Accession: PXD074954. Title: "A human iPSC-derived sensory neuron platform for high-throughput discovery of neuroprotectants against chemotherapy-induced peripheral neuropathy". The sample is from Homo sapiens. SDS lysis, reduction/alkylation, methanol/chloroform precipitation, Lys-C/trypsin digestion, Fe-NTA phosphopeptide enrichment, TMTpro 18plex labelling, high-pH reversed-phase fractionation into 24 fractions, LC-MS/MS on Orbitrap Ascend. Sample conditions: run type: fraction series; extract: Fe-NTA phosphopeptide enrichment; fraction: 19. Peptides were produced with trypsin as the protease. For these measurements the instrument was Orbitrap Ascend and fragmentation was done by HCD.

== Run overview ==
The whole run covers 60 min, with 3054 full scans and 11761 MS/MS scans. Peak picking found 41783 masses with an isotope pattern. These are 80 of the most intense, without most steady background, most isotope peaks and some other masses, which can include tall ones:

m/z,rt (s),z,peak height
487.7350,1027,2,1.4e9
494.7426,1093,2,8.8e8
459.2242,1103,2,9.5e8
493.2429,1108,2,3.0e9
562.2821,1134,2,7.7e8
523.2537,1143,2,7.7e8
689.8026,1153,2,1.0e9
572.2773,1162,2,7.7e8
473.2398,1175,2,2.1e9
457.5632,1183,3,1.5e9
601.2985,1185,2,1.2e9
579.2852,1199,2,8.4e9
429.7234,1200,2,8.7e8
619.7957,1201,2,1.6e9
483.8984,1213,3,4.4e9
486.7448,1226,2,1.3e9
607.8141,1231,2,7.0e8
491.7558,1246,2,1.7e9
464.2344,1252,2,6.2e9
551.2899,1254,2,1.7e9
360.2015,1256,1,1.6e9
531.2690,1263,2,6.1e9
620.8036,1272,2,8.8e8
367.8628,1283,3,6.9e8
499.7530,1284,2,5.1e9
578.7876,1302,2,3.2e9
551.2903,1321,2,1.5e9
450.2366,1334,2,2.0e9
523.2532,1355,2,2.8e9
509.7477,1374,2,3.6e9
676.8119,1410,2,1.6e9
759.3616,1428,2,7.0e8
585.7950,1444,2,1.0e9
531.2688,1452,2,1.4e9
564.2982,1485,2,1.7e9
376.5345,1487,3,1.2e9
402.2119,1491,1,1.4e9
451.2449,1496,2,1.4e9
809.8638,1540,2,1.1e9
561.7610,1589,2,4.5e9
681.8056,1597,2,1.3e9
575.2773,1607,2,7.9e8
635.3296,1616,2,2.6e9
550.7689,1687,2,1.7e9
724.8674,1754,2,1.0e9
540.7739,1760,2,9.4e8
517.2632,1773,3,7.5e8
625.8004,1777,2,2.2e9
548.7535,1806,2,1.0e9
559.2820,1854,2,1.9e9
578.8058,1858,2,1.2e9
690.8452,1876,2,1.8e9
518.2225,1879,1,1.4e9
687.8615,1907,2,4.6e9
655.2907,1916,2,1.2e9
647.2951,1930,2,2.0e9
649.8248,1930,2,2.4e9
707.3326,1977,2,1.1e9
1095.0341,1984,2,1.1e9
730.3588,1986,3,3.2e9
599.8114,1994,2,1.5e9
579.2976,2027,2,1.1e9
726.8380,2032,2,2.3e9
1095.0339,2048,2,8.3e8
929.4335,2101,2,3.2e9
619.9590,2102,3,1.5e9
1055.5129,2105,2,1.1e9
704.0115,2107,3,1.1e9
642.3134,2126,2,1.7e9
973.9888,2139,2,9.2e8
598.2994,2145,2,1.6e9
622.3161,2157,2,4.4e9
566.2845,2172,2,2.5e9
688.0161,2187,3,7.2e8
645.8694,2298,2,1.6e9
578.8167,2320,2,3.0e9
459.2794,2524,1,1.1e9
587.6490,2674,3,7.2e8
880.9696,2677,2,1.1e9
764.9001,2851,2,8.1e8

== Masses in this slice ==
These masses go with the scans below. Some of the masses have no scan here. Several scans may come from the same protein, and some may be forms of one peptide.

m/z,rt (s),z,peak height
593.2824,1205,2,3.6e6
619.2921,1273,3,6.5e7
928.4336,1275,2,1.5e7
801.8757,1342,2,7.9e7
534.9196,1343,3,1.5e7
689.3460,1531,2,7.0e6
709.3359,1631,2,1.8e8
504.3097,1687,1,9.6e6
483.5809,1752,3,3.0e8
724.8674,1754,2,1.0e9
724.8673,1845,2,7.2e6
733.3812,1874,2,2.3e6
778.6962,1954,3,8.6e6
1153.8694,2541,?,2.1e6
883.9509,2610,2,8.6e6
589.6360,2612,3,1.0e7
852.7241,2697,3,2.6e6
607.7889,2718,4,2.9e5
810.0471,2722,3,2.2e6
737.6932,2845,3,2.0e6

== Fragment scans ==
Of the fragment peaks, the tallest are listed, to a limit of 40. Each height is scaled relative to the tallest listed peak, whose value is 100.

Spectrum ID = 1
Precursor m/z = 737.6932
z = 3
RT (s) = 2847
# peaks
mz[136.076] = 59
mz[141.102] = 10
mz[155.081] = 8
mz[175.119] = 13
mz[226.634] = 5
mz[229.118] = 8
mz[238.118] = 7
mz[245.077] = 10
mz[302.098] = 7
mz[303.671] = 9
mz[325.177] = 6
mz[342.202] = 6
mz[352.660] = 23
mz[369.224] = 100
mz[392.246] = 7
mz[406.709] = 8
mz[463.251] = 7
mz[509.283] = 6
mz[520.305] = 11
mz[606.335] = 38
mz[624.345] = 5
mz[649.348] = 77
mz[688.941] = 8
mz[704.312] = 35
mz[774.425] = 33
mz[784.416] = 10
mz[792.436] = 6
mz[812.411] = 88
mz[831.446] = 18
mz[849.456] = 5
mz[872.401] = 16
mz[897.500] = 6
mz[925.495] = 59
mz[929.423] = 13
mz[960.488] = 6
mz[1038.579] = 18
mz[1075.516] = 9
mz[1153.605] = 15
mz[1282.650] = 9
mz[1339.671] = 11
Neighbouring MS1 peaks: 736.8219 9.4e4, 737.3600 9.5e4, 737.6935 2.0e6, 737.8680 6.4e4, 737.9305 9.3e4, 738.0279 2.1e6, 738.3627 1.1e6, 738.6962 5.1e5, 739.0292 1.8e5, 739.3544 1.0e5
Ion assignments:
175.119: y1+
369.224: y3+
704.312: y6+
352.660: y6++
872.401: y8+
929.423: y9+
392.246: b1+
520.305: b2+
649.348: b3+
812.411: b4+
925.495: b5+
1038.579: b6+
1153.605: b7+
1282.650: b8+
1339.671: b9+
226.634: y4-H3PO4++
509.283: y5-H3PO4+
606.335: y6-H3PO4+
303.671: y6-H3PO4++
774.425: y8-H3PO4+
831.446: y9-H3PO4+
960.488: y10-H3PO4+
1075.516: y11-H3PO4+
784.416: a4+
897.500: a5+
155.081: int. GP
229.118: int. LD
245.077: int. DE
302.098: int. DEG
342.202: int. LLD
136.076: Imm-Y
Peptide matches:
* (tmtpro)-SQEYLLDEGPAPGT(ph)PPR	almost certain, 99%
From: Caskin-1 (CASKIN1, Q8WXD9)

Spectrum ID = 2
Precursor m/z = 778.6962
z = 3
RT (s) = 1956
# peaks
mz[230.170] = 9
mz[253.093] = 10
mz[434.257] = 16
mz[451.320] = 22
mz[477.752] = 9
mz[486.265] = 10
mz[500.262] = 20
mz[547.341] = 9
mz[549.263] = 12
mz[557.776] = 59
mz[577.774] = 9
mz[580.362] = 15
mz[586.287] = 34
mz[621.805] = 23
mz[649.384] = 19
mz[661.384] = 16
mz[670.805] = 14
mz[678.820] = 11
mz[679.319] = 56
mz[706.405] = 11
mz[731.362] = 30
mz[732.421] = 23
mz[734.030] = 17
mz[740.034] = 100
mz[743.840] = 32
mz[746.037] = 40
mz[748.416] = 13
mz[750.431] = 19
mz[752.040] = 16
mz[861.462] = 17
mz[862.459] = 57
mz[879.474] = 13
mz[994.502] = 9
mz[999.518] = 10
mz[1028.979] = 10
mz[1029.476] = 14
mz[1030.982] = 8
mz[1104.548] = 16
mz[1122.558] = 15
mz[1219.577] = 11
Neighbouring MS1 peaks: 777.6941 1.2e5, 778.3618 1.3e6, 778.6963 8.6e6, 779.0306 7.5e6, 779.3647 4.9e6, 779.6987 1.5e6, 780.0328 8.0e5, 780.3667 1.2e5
Ion assignments:
451.320: y1+
580.362: y2+
434.257: b1+
547.341: b2+
661.384: b3+
748.416: b4+
862.459: b5+
999.518: b6+
500.262: b6++
557.776: b7++
586.287: b8++
621.805: b9++
679.319: b10++
743.840: b11++
649.384: y3-H3PO4+
750.431: y4-H3PO4+
879.474: y5-H3PO4+
994.502: y6-H3PO4+
1122.558: y8-H3PO4+
549.263: b7-NH3++
577.774: b8-NH3++
670.805: b10-NH3++
746.037: precursor-H3PO4+++
253.093: int. HD
Peptide matches:
* (tmtpro)-ELNSNHDGADETS(ph)EK(tmtpro)	highly likely, 90%
* (tmtpro)-ELNSNHDGADET(ph)SEK(tmtpro)	less likely, 5%
These differ only in where the modification sits.
From: Isoform 2 of Protein SET (SET, Q01105-2)

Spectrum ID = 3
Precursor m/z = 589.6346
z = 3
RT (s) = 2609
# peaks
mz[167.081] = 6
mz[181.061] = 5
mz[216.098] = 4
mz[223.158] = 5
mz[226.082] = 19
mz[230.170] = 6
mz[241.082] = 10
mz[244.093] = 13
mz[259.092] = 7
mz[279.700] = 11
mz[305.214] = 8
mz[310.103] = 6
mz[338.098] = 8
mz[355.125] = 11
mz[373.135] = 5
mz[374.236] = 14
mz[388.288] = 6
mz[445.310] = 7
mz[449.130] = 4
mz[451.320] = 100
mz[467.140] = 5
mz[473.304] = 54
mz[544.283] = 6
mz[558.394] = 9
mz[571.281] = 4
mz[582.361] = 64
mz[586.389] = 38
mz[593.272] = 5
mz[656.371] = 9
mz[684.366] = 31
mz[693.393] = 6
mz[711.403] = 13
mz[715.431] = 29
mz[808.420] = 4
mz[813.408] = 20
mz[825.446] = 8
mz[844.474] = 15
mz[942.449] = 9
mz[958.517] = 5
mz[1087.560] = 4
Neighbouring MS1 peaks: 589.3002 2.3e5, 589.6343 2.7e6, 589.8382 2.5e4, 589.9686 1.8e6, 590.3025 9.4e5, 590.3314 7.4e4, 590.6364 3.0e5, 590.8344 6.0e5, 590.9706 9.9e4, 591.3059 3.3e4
Ion assignments:
451.320: y1+
582.361: y2+
711.403: y3+
825.446: y4+
571.281: b2+
684.366: b3+
813.408: b4+
942.449: b5+
693.393: y3-H2O+
808.420: y4-NH3+
473.304: b2-H3PO4+
586.389: b3-H3PO4+
715.431: b4-H3PO4+
844.474: b5-H3PO4+
958.517: b6-H3PO4+
1087.560: b7-H3PO4+
656.371: a3+
216.098: int. EN-CO
226.082: int. EN-H2O
241.082: int. EE-H2O
244.093: int. EN
259.092: int. EE
355.125: int. EEN-H2O
373.135: int. EEN
305.214: tag ion
Peptide matches:
* (tmtpro)-S(ph)VIEENEMK(tmtpro)	almost certain, 99%
From: Excitatory amino acid transporter 1 (SLC1A3, P43003)

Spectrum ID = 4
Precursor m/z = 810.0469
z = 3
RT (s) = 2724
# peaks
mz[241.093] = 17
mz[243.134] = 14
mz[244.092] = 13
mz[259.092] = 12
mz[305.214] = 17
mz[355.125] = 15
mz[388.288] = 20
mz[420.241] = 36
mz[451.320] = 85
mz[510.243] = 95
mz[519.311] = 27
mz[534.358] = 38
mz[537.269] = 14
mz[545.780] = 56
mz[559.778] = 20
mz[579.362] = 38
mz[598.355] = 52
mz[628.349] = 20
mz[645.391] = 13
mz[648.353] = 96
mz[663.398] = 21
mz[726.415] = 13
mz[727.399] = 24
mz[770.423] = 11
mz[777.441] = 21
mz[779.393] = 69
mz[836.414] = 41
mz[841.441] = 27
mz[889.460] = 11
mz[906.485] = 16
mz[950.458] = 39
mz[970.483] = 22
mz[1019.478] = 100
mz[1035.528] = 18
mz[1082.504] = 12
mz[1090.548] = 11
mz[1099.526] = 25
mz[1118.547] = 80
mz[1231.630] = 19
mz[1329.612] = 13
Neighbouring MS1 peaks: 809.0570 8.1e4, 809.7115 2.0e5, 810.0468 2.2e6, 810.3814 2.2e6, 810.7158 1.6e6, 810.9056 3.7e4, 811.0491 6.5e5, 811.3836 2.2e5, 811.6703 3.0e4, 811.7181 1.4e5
Ion assignments:
451.320: y1+
598.355: y2+
727.399: y3+
841.441: y4+
970.483: y5+
1099.526: y6+
420.241: b1+
519.311: b2+
648.353: b3+
779.393: b4+
836.414: b5+
950.458: b6+
1329.612: b9+
534.358: y2-CH4SO+
663.398: y3-CH4SO+
777.441: y4-CH4SO+
906.485: y5-CH4SO+
1035.528: y6-CH4SO+
1082.504: y6-NH3+
1019.478: b7-H3PO4+
1118.547: b8-H3PO4+
1231.630: b9-H3PO4+
243.134: int. IE
244.092: int. EN
259.092: int. EE
305.214: tag ion
Peptide matches:
* (tmtpro)-DVEMGNS(ph)VIEENEM(ox)K(tmtpro)	almost certain, 99%
From: Excitatory amino acid transporter 1 (SLC1A3, P43003)

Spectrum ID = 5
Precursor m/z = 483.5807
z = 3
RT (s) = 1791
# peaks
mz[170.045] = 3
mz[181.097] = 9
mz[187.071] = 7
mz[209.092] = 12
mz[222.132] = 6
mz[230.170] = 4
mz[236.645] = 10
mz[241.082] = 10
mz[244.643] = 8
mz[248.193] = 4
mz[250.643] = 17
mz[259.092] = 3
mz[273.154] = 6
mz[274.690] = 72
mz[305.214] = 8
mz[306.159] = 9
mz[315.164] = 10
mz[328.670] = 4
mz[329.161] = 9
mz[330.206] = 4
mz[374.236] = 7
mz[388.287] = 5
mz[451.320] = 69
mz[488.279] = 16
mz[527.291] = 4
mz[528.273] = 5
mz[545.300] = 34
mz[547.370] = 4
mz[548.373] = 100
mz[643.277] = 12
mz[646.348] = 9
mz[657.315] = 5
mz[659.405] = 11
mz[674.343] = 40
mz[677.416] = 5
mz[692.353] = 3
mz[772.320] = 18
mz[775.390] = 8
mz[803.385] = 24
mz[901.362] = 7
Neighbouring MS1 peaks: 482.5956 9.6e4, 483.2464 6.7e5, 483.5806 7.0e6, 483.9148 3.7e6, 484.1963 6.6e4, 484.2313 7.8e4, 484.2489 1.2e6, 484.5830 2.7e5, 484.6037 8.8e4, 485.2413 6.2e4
Ion assignments:
451.320: y1+
548.373: y2+
274.690: y2++
677.416: y3+
643.277: b3+
772.320: b4+
901.362: b5+
659.405: y3-H2O+
330.206: y3-H2O++
488.279: b2-H3PO4+
545.300: b3-H3PO4+
674.343: b4-H3PO4+
803.385: b5-H3PO4+
187.071: int. GE
241.082: int. EE-H2O
259.092: int. EE
305.214: tag ion
Peptide matches:
* (tmtpro)-S(ph)NGEEPK(tmtpro)	almost certain, 99%
From: Excitatory amino acid transporter 1 (SLC1A3, P43003)

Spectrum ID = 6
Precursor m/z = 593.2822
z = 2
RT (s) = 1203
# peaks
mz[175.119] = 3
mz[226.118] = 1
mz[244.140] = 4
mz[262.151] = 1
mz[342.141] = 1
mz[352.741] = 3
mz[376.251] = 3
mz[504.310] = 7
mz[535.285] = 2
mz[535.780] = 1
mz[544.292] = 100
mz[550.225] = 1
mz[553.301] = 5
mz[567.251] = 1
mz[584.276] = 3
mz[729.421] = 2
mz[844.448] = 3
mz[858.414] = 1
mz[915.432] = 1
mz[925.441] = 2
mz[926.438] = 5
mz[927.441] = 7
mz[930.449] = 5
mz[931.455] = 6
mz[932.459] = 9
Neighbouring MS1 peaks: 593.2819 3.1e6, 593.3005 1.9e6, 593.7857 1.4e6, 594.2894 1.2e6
Ion assignments:
175.119: y1+
376.251: b1+
504.310: b2+
729.421: b4+
844.448: b5+
244.140: y2-H3PO4+
544.292: precursor-H3PO4++
584.276: precursor-H2O++
226.118: int. QP
Peptide matches:
* (tmtpro)-AQPQDS(ph)R	almost certain, 99%
From: Splicing factor 3B subunit 2 (SF3B2, Q13435)

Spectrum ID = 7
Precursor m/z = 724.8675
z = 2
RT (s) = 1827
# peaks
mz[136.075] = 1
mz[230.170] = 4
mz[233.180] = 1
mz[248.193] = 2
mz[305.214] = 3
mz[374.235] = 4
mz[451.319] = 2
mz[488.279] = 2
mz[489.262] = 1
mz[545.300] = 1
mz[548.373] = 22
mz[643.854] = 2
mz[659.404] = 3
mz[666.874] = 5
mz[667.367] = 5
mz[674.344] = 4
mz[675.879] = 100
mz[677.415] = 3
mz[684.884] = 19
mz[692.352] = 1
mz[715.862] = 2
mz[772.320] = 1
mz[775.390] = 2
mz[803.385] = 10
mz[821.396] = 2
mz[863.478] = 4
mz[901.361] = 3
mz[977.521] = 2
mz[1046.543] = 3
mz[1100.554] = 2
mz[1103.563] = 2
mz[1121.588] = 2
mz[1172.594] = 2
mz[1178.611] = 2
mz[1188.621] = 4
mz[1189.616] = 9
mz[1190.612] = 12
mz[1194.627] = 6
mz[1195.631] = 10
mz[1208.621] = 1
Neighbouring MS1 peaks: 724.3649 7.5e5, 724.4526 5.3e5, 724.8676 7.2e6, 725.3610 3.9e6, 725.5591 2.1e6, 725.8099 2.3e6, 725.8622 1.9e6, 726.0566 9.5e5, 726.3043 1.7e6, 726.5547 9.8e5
Same neutral mass as scan 5, in a different charge state. Shared peaks include that scan's b4+, b5+, y1+, y2+ and y3+.
Ion assignments:
451.319: y1+
548.373: y2+
677.415: y3+
863.478: y5+
977.521: y6+
489.262: y6++
772.320: b4+
901.361: b5+
659.404: y3-H2O+
488.279: b2-H3PO4+
545.300: b3-H3PO4+
674.344: b4-H3PO4+
803.385: b5-H3PO4+
675.879: precursor-H3PO4++
715.862: precursor-H2O++
305.214: tag ion
Peptide matches:
* (tmtpro)-S(ph)NGEEPK(tmtpro)	almost certain, 99%
From: Excitatory amino acid transporter 1 (SLC1A3, P43003)

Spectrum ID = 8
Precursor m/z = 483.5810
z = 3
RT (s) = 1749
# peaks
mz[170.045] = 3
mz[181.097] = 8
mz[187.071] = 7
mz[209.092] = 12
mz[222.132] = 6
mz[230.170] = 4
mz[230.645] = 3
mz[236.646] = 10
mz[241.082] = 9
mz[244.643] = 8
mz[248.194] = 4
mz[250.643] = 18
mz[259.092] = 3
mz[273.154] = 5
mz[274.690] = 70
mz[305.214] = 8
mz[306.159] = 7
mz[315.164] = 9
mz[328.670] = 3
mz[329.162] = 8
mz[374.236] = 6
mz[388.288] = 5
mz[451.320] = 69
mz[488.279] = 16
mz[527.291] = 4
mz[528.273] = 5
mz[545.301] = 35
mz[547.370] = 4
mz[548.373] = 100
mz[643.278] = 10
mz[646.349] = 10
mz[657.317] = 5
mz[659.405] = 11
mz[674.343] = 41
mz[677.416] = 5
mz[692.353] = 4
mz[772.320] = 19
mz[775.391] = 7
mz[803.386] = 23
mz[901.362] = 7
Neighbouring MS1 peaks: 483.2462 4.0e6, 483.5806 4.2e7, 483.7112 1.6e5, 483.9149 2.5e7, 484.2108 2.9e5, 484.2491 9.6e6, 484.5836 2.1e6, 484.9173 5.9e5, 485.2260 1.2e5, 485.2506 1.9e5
Same neutral mass as scan 7, at another charge. The peaks in common include scan 7's b4+, b5+, y1+, y2+ and y3+.
Ion assignments:
451.320: y1+
548.373: y2+
274.690: y2++
677.416: y3+
643.278: b3+
772.320: b4+
901.362: b5+
659.405: y3-H2O+
488.279: b2-H3PO4+
545.301: b3-H3PO4+
674.343: b4-H3PO4+
803.386: b5-H3PO4+
187.071: int. GE
241.082: int. EE-H2O
259.092: int. EE
305.214: tag ion
Peptide matches:
* (tmtpro)-S(ph)NGEEPK(tmtpro)	almost certain, 99%
From: Excitatory amino acid transporter 1 (SLC1A3, P43003)

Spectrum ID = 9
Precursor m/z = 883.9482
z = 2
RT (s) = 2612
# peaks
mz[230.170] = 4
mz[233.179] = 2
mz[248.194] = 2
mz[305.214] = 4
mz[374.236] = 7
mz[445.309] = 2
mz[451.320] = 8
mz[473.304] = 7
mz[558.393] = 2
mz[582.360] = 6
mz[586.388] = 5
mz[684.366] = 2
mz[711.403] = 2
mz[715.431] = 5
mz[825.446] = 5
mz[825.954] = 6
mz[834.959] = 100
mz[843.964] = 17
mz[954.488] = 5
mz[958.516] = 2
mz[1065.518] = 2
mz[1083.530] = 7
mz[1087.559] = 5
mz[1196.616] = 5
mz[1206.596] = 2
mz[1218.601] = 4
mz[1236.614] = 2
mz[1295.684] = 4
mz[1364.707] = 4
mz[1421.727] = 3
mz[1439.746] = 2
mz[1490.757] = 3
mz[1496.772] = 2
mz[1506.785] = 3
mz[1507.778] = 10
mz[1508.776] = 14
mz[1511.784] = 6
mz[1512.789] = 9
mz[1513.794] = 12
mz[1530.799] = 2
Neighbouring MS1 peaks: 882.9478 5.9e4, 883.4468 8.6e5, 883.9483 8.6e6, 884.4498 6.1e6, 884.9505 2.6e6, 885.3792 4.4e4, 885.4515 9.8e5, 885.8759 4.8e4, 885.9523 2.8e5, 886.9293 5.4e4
The same neutral mass as scan 3, at another charge and at about the same time. The peaks in common include that scan's b3+, y1+, y2+, y3+ and y4+.
Ion assignments:
451.320: y1+
582.360: y2+
711.403: y3+
825.446: y4+
954.488: y5+
1083.530: y6+
1196.616: y7+
1295.684: y8+
684.366: b3+
1065.518: y6-H2O+
473.304: b2-H3PO4+
586.388: b3-H3PO4+
715.431: b4-H3PO4+
958.516: b6-H3PO4+
1087.559: b7-H3PO4+
1218.601: b8-H3PO4+
834.959: precursor-H3PO4++
305.214: tag ion
Peptide matches:
* (tmtpro)-S(ph)VIEENEMK(tmtpro)	almost certain, 99%
From: Excitatory amino acid transporter 1 (SLC1A3, P43003)

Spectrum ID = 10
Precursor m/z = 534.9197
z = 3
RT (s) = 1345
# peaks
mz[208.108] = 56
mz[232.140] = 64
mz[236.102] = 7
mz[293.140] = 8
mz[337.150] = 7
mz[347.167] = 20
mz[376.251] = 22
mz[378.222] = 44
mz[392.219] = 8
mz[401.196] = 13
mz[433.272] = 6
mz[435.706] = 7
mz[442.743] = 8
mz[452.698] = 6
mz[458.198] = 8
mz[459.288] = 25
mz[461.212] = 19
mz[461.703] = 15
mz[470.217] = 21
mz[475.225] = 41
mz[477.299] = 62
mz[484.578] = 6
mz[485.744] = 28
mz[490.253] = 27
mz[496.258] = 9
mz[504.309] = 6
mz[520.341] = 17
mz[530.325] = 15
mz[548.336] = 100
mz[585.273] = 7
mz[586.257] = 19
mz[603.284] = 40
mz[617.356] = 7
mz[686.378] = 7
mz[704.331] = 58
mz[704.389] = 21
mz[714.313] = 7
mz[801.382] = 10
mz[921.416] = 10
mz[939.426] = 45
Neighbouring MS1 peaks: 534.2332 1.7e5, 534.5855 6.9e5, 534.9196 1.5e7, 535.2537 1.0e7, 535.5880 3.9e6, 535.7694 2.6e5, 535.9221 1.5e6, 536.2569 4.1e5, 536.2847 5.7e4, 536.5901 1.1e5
Ion assignments:
232.140: y2+
347.167: y3+
475.225: y4+
603.284: y5+
704.331: y6+
801.382: y7+
401.196: y7++
376.251: b1+
477.299: b2+
548.336: b3+
458.198: y4-NH3+
585.273: y5-H2O+
586.257: y5-NH3+
293.140: y5-H2O++
435.706: y8-H3PO4++
459.288: b2-H2O+
530.325: b3-H2O+
617.356: b4-H2O+
704.389: b5-H3PO4+
520.341: a3+
Peptide matches:
* (tmtpro)-ATASS(ph)PTQQDGR	highly likely, 85%
* (tmtpro)-ATAS(ph)SPTQQDGR	less likely, 15%
These differ only in where the modification sits.
From: Centrosome-associated protein CEP250 (CEP250, Q9BV73)

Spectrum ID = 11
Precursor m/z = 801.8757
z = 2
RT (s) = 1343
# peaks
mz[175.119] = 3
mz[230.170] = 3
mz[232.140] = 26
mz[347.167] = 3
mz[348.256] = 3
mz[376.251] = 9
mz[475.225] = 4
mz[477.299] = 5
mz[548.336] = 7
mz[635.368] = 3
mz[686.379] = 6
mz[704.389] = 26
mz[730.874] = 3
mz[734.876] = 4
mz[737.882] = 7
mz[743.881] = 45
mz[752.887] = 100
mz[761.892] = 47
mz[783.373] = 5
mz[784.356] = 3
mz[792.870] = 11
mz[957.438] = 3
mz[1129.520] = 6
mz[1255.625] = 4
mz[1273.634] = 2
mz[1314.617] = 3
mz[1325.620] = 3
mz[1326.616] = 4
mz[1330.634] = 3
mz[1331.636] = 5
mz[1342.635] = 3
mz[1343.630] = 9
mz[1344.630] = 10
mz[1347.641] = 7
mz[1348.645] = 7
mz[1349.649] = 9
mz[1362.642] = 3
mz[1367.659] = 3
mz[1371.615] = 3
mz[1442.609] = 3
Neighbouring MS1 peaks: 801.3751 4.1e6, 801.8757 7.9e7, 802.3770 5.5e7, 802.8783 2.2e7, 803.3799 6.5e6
Same neutral mass as scan 10, at another charge and at about the same time. The peaks in common include that scan's b1+, b2+, b3+, y2+, y3+ and y4+.
Ion assignments:
175.119: y1+
232.140: y2+
347.167: y3+
475.225: y4+
376.251: b1+
477.299: b2+
548.336: b3+
635.368: b4+
1371.615: b10+
783.373: y7-H2O+
957.438: y9-H3PO4+
1129.520: y11-H3PO4+
704.389: b5-H3PO4+
784.356: b5-H2O+
1273.634: b10-H3PO4+
348.256: a1+
752.887: precursor-H3PO4++
792.870: precursor-H2O++
Peptide matches:
* (tmtpro)-ATASS(ph)PTQQDGR	highly likely, 95%
From: Centrosome-associated protein CEP250 (CEP250, Q9BV73)

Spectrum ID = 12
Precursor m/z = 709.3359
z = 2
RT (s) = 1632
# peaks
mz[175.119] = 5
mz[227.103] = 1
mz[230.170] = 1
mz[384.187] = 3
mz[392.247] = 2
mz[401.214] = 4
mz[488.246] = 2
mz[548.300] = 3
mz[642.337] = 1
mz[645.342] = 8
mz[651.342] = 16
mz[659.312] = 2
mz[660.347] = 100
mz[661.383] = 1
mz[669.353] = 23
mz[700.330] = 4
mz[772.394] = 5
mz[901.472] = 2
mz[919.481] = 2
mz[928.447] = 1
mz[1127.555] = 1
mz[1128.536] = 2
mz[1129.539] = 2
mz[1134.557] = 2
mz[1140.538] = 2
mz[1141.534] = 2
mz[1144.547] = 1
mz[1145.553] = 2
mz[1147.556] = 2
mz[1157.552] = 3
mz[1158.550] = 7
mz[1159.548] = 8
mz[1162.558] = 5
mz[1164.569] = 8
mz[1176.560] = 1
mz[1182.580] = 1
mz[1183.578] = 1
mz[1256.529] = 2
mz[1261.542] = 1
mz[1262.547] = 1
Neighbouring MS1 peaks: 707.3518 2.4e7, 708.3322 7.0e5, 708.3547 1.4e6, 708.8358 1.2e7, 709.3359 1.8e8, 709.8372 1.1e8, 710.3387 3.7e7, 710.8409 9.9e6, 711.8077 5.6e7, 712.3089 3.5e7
Ion assignments:
175.119: y1+
401.214: y3+
488.246: y4+
659.312: y6+
772.394: y7+
392.247: b1+
384.187: y3-NH3+
928.447: y9-H3PO4+
548.300: b3-H3PO4+
661.383: b4-H3PO4+
919.481: b7-H3PO4+
660.347: precursor-H3PO4++
700.330: precursor-H2O++
227.103: int. PE
Peptide matches:
* (tmtpro)-SSS(ph)LGNSPER	about even, 55%
* (tmtpro)-SS(ph)SLGNSPER	about even, 40%
These differ only in where the modification sits.
From: Alpha-tubulin N-acetyltransferase 1 (ATAT1, Q5SQI0)

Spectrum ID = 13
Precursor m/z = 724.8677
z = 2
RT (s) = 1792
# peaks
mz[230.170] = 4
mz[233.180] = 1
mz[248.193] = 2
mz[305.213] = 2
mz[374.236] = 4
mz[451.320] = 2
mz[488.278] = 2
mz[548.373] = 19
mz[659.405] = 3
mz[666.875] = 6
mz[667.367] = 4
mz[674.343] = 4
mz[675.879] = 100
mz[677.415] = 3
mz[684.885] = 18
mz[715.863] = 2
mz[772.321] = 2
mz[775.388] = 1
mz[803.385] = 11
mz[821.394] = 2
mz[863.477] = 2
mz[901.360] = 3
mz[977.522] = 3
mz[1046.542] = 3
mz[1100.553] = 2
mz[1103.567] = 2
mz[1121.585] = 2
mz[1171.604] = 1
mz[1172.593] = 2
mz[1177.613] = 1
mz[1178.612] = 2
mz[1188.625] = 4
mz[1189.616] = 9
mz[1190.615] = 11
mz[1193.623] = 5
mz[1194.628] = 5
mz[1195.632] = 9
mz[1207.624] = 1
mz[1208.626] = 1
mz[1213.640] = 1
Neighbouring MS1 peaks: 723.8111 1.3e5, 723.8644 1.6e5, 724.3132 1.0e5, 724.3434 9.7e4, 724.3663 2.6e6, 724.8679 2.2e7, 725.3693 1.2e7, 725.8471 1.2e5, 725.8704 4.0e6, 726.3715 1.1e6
The same neutral mass as scan 8, in a different charge state. The peaks in common include scan 8's b4+, b5+, y1+, y2+ and y3+.
Ion assignments:
451.320: y1+
548.373: y2+
677.415: y3+
863.477: y5+
977.522: y6+
772.321: b4+
901.360: b5+
659.405: y3-H2O+
488.278: b2-H3PO4+
674.343: b4-H3PO4+
803.385: b5-H3PO4+
675.879: precursor-H3PO4++
715.863: precursor-H2O++
305.213: tag ion
Peptide matches:
* (tmtpro)-S(ph)NGEEPK(tmtpro)	almost certain, 99%
From: Excitatory amino acid transporter 1 (SLC1A3, P43003)

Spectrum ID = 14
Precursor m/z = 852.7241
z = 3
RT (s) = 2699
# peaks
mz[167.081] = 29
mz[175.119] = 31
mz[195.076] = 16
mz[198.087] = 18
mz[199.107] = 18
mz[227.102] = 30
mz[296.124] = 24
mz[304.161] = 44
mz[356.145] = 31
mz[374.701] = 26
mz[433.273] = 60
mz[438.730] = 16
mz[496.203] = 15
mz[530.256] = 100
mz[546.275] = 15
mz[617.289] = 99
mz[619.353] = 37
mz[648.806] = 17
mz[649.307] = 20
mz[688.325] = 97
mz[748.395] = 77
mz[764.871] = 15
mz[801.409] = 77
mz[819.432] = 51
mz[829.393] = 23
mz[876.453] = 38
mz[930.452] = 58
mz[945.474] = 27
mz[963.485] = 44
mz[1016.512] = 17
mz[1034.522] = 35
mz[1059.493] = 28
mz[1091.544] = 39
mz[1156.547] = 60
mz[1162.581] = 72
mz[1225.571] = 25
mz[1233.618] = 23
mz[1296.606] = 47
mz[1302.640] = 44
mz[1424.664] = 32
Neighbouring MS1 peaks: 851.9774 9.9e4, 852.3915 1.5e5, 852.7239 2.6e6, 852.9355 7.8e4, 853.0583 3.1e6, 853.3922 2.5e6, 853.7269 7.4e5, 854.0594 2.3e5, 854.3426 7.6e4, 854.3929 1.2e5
Ion assignments:
175.119: y1+
304.161: y2+
530.256: y4+
617.289: y5+
688.325: y6+
801.409: y7+
930.452: y8+
1059.493: y9+
1156.547: y10+
433.273: b1+
619.353: b2+
748.395: b3+
819.432: b4+
876.453: b5+
963.485: b6+
1034.522: b7+
1091.544: b8+
1162.581: b9+
1233.618: b10+
1225.571: y11-H3PO4+
1296.606: y12-H3PO4+
648.806: y12-H3PO4++
1424.664: y14-H3PO4+
945.474: b6-H2O+
1016.512: b7-H2O+
1302.640: b11-H3PO4+
199.107: int. PE-CO
227.102: int. PE
356.145: int. PEE
649.307: y12-H3PO4++ M+1
Peptide matches:
* (tmtpro)-QWEAGSAGAAS(ph)PEELASPEER	almost certain, 99%
From: Kelch repeat and BTB domain-containing protein 11 (KBTBD11, O94819)

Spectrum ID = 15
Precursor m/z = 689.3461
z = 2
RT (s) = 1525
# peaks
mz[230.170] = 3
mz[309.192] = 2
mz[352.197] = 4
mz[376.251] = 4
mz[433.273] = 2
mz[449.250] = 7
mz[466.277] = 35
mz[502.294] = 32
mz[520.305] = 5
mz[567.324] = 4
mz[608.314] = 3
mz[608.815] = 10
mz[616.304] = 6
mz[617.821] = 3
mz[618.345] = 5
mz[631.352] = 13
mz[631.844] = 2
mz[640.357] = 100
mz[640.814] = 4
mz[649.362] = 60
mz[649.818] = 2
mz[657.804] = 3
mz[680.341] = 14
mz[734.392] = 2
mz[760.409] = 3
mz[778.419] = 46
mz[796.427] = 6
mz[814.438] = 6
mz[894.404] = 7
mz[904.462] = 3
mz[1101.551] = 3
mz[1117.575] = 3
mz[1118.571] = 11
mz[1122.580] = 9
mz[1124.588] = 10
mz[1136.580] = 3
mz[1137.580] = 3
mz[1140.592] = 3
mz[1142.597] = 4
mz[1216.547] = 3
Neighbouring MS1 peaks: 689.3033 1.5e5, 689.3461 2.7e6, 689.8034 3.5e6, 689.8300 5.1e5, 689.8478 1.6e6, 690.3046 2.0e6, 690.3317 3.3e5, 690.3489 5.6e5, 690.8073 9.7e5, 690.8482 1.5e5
Ion assignments:
466.277: y4+
567.324: y5+
778.419: y7+
376.251: b1+
433.273: b2+
352.197: y3-NH3+
449.250: y4-NH3+
760.409: y7-H2O+
904.462: y9-H3PO4+
502.294: b3-H3PO4+
814.438: b6-H3PO4+
894.404: b6-H2O+
640.357: precursor-H3PO4++
680.341: precursor-H2O++
Peptide matches:
* (tmtpro)-AGS(ph)PNTPPPR	almost certain, 99%
From: S-adenosylmethionine sensor upstream of mTORC1 (SAMTOR, Q1RMZ1)

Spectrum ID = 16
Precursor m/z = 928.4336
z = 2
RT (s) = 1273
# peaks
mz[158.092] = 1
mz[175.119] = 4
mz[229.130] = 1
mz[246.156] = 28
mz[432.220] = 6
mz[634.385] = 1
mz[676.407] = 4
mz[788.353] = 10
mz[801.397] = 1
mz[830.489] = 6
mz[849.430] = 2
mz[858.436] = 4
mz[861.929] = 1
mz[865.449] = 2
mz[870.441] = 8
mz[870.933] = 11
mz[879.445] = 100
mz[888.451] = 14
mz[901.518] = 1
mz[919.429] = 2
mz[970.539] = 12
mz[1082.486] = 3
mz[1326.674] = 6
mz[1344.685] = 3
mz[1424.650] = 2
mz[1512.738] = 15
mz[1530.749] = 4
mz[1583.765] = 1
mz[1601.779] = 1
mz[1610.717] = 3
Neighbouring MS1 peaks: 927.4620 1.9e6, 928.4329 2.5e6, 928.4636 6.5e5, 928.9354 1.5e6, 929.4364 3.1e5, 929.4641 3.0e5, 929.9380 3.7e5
Ion assignments:
175.119: y1+
246.156: y2+
432.220: y4+
788.353: y8+
676.407: b4+
901.518: b6+
1424.650: b11+
1610.717: b13+
158.092: y1-NH3+
229.130: y2-NH3+
1082.486: y11-H3PO4+
970.539: b7-H3PO4+
1326.674: b11-H3PO4+
1512.738: b13-H3PO4+
1583.765: b14-H3PO4+
879.445: precursor-H3PO4++
919.429: precursor-H2O++
Peptide matches:
* (tmtpro)-AGSRPQS(ph)PSGDADAR	highly likely, 90%
From: Kelch repeat and BTB domain-containing protein 11 (KBTBD11, O94819)

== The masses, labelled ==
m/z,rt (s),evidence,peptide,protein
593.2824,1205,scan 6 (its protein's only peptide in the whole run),(tmtpro)-AQPQDS(ph)R,SF3B2 (rests on one peptide)
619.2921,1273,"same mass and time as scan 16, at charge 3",(tmtpro)-AGSRPQS(ph)PSGDADAR,KBTBD11
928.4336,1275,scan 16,(tmtpro)-AGSRPQS(ph)PSGDADAR,KBTBD11
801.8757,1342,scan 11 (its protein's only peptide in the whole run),(tmtpro)-ATASS(ph)PTQQDGR,CEP250 (rests on one peptide)
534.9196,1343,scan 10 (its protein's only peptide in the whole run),(tmtpro)-ATASS(ph)PTQQDGR (site uncertain),CEP250 (rests on one peptide)
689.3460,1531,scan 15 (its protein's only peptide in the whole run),(tmtpro)-AGS(ph)PNTPPPR,SAMTOR (rests on one peptide)
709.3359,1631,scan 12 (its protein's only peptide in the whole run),(tmtpro)-SSS(ph)LGNSPER (site uncertain),ATAT1 (rests on one peptide)
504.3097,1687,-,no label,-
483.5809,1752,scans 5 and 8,(tmtpro)-S(ph)NGEEPK(tmtpro),SLC1A3
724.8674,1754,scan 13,(tmtpro)-S(ph)NGEEPK(tmtpro),SLC1A3
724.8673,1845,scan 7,(tmtpro)-S(ph)NGEEPK(tmtpro),SLC1A3
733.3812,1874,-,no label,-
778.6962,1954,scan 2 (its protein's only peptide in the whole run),(tmtpro)-ELNSNHDGADETS(ph)EK(tmtpro) (site uncertain),SET (rests on one peptide)
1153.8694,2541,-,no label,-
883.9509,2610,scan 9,(tmtpro)-S(ph)VIEENEMK(tmtpro),SLC1A3
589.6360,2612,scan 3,(tmtpro)-S(ph)VIEENEMK(tmtpro),SLC1A3
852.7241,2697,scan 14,(tmtpro)-QWEAGSAGAAS(ph)PEELASPEER,KBTBD11
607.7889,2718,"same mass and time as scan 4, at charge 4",(tmtpro)-DVEMGNS(ph)VIEENEM(ox)K(tmtpro),SLC1A3
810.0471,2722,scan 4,(tmtpro)-DVEMGNS(ph)VIEENEM(ox)K(tmtpro),SLC1A3
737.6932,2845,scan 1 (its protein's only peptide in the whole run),(tmtpro)-SQEYLLDEGPAPGT(ph)PPR,CASKIN1 (rests on one peptide)

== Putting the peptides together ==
- Scans 3, 4, 5, 7, 8, 9 and 13: 3 peptides of Excitatory amino acid transporter 1 (SLC1A3, P43003). These scans cover residues 4-10 and 506-520 of its 542 residues.
- Scans 14 and 16: 2 peptides of Kelch repeat and BTB domain-containing protein 11 (KBTBD11, O94819). These scans cover residues 77-97 and 308-322 of its 623 residues.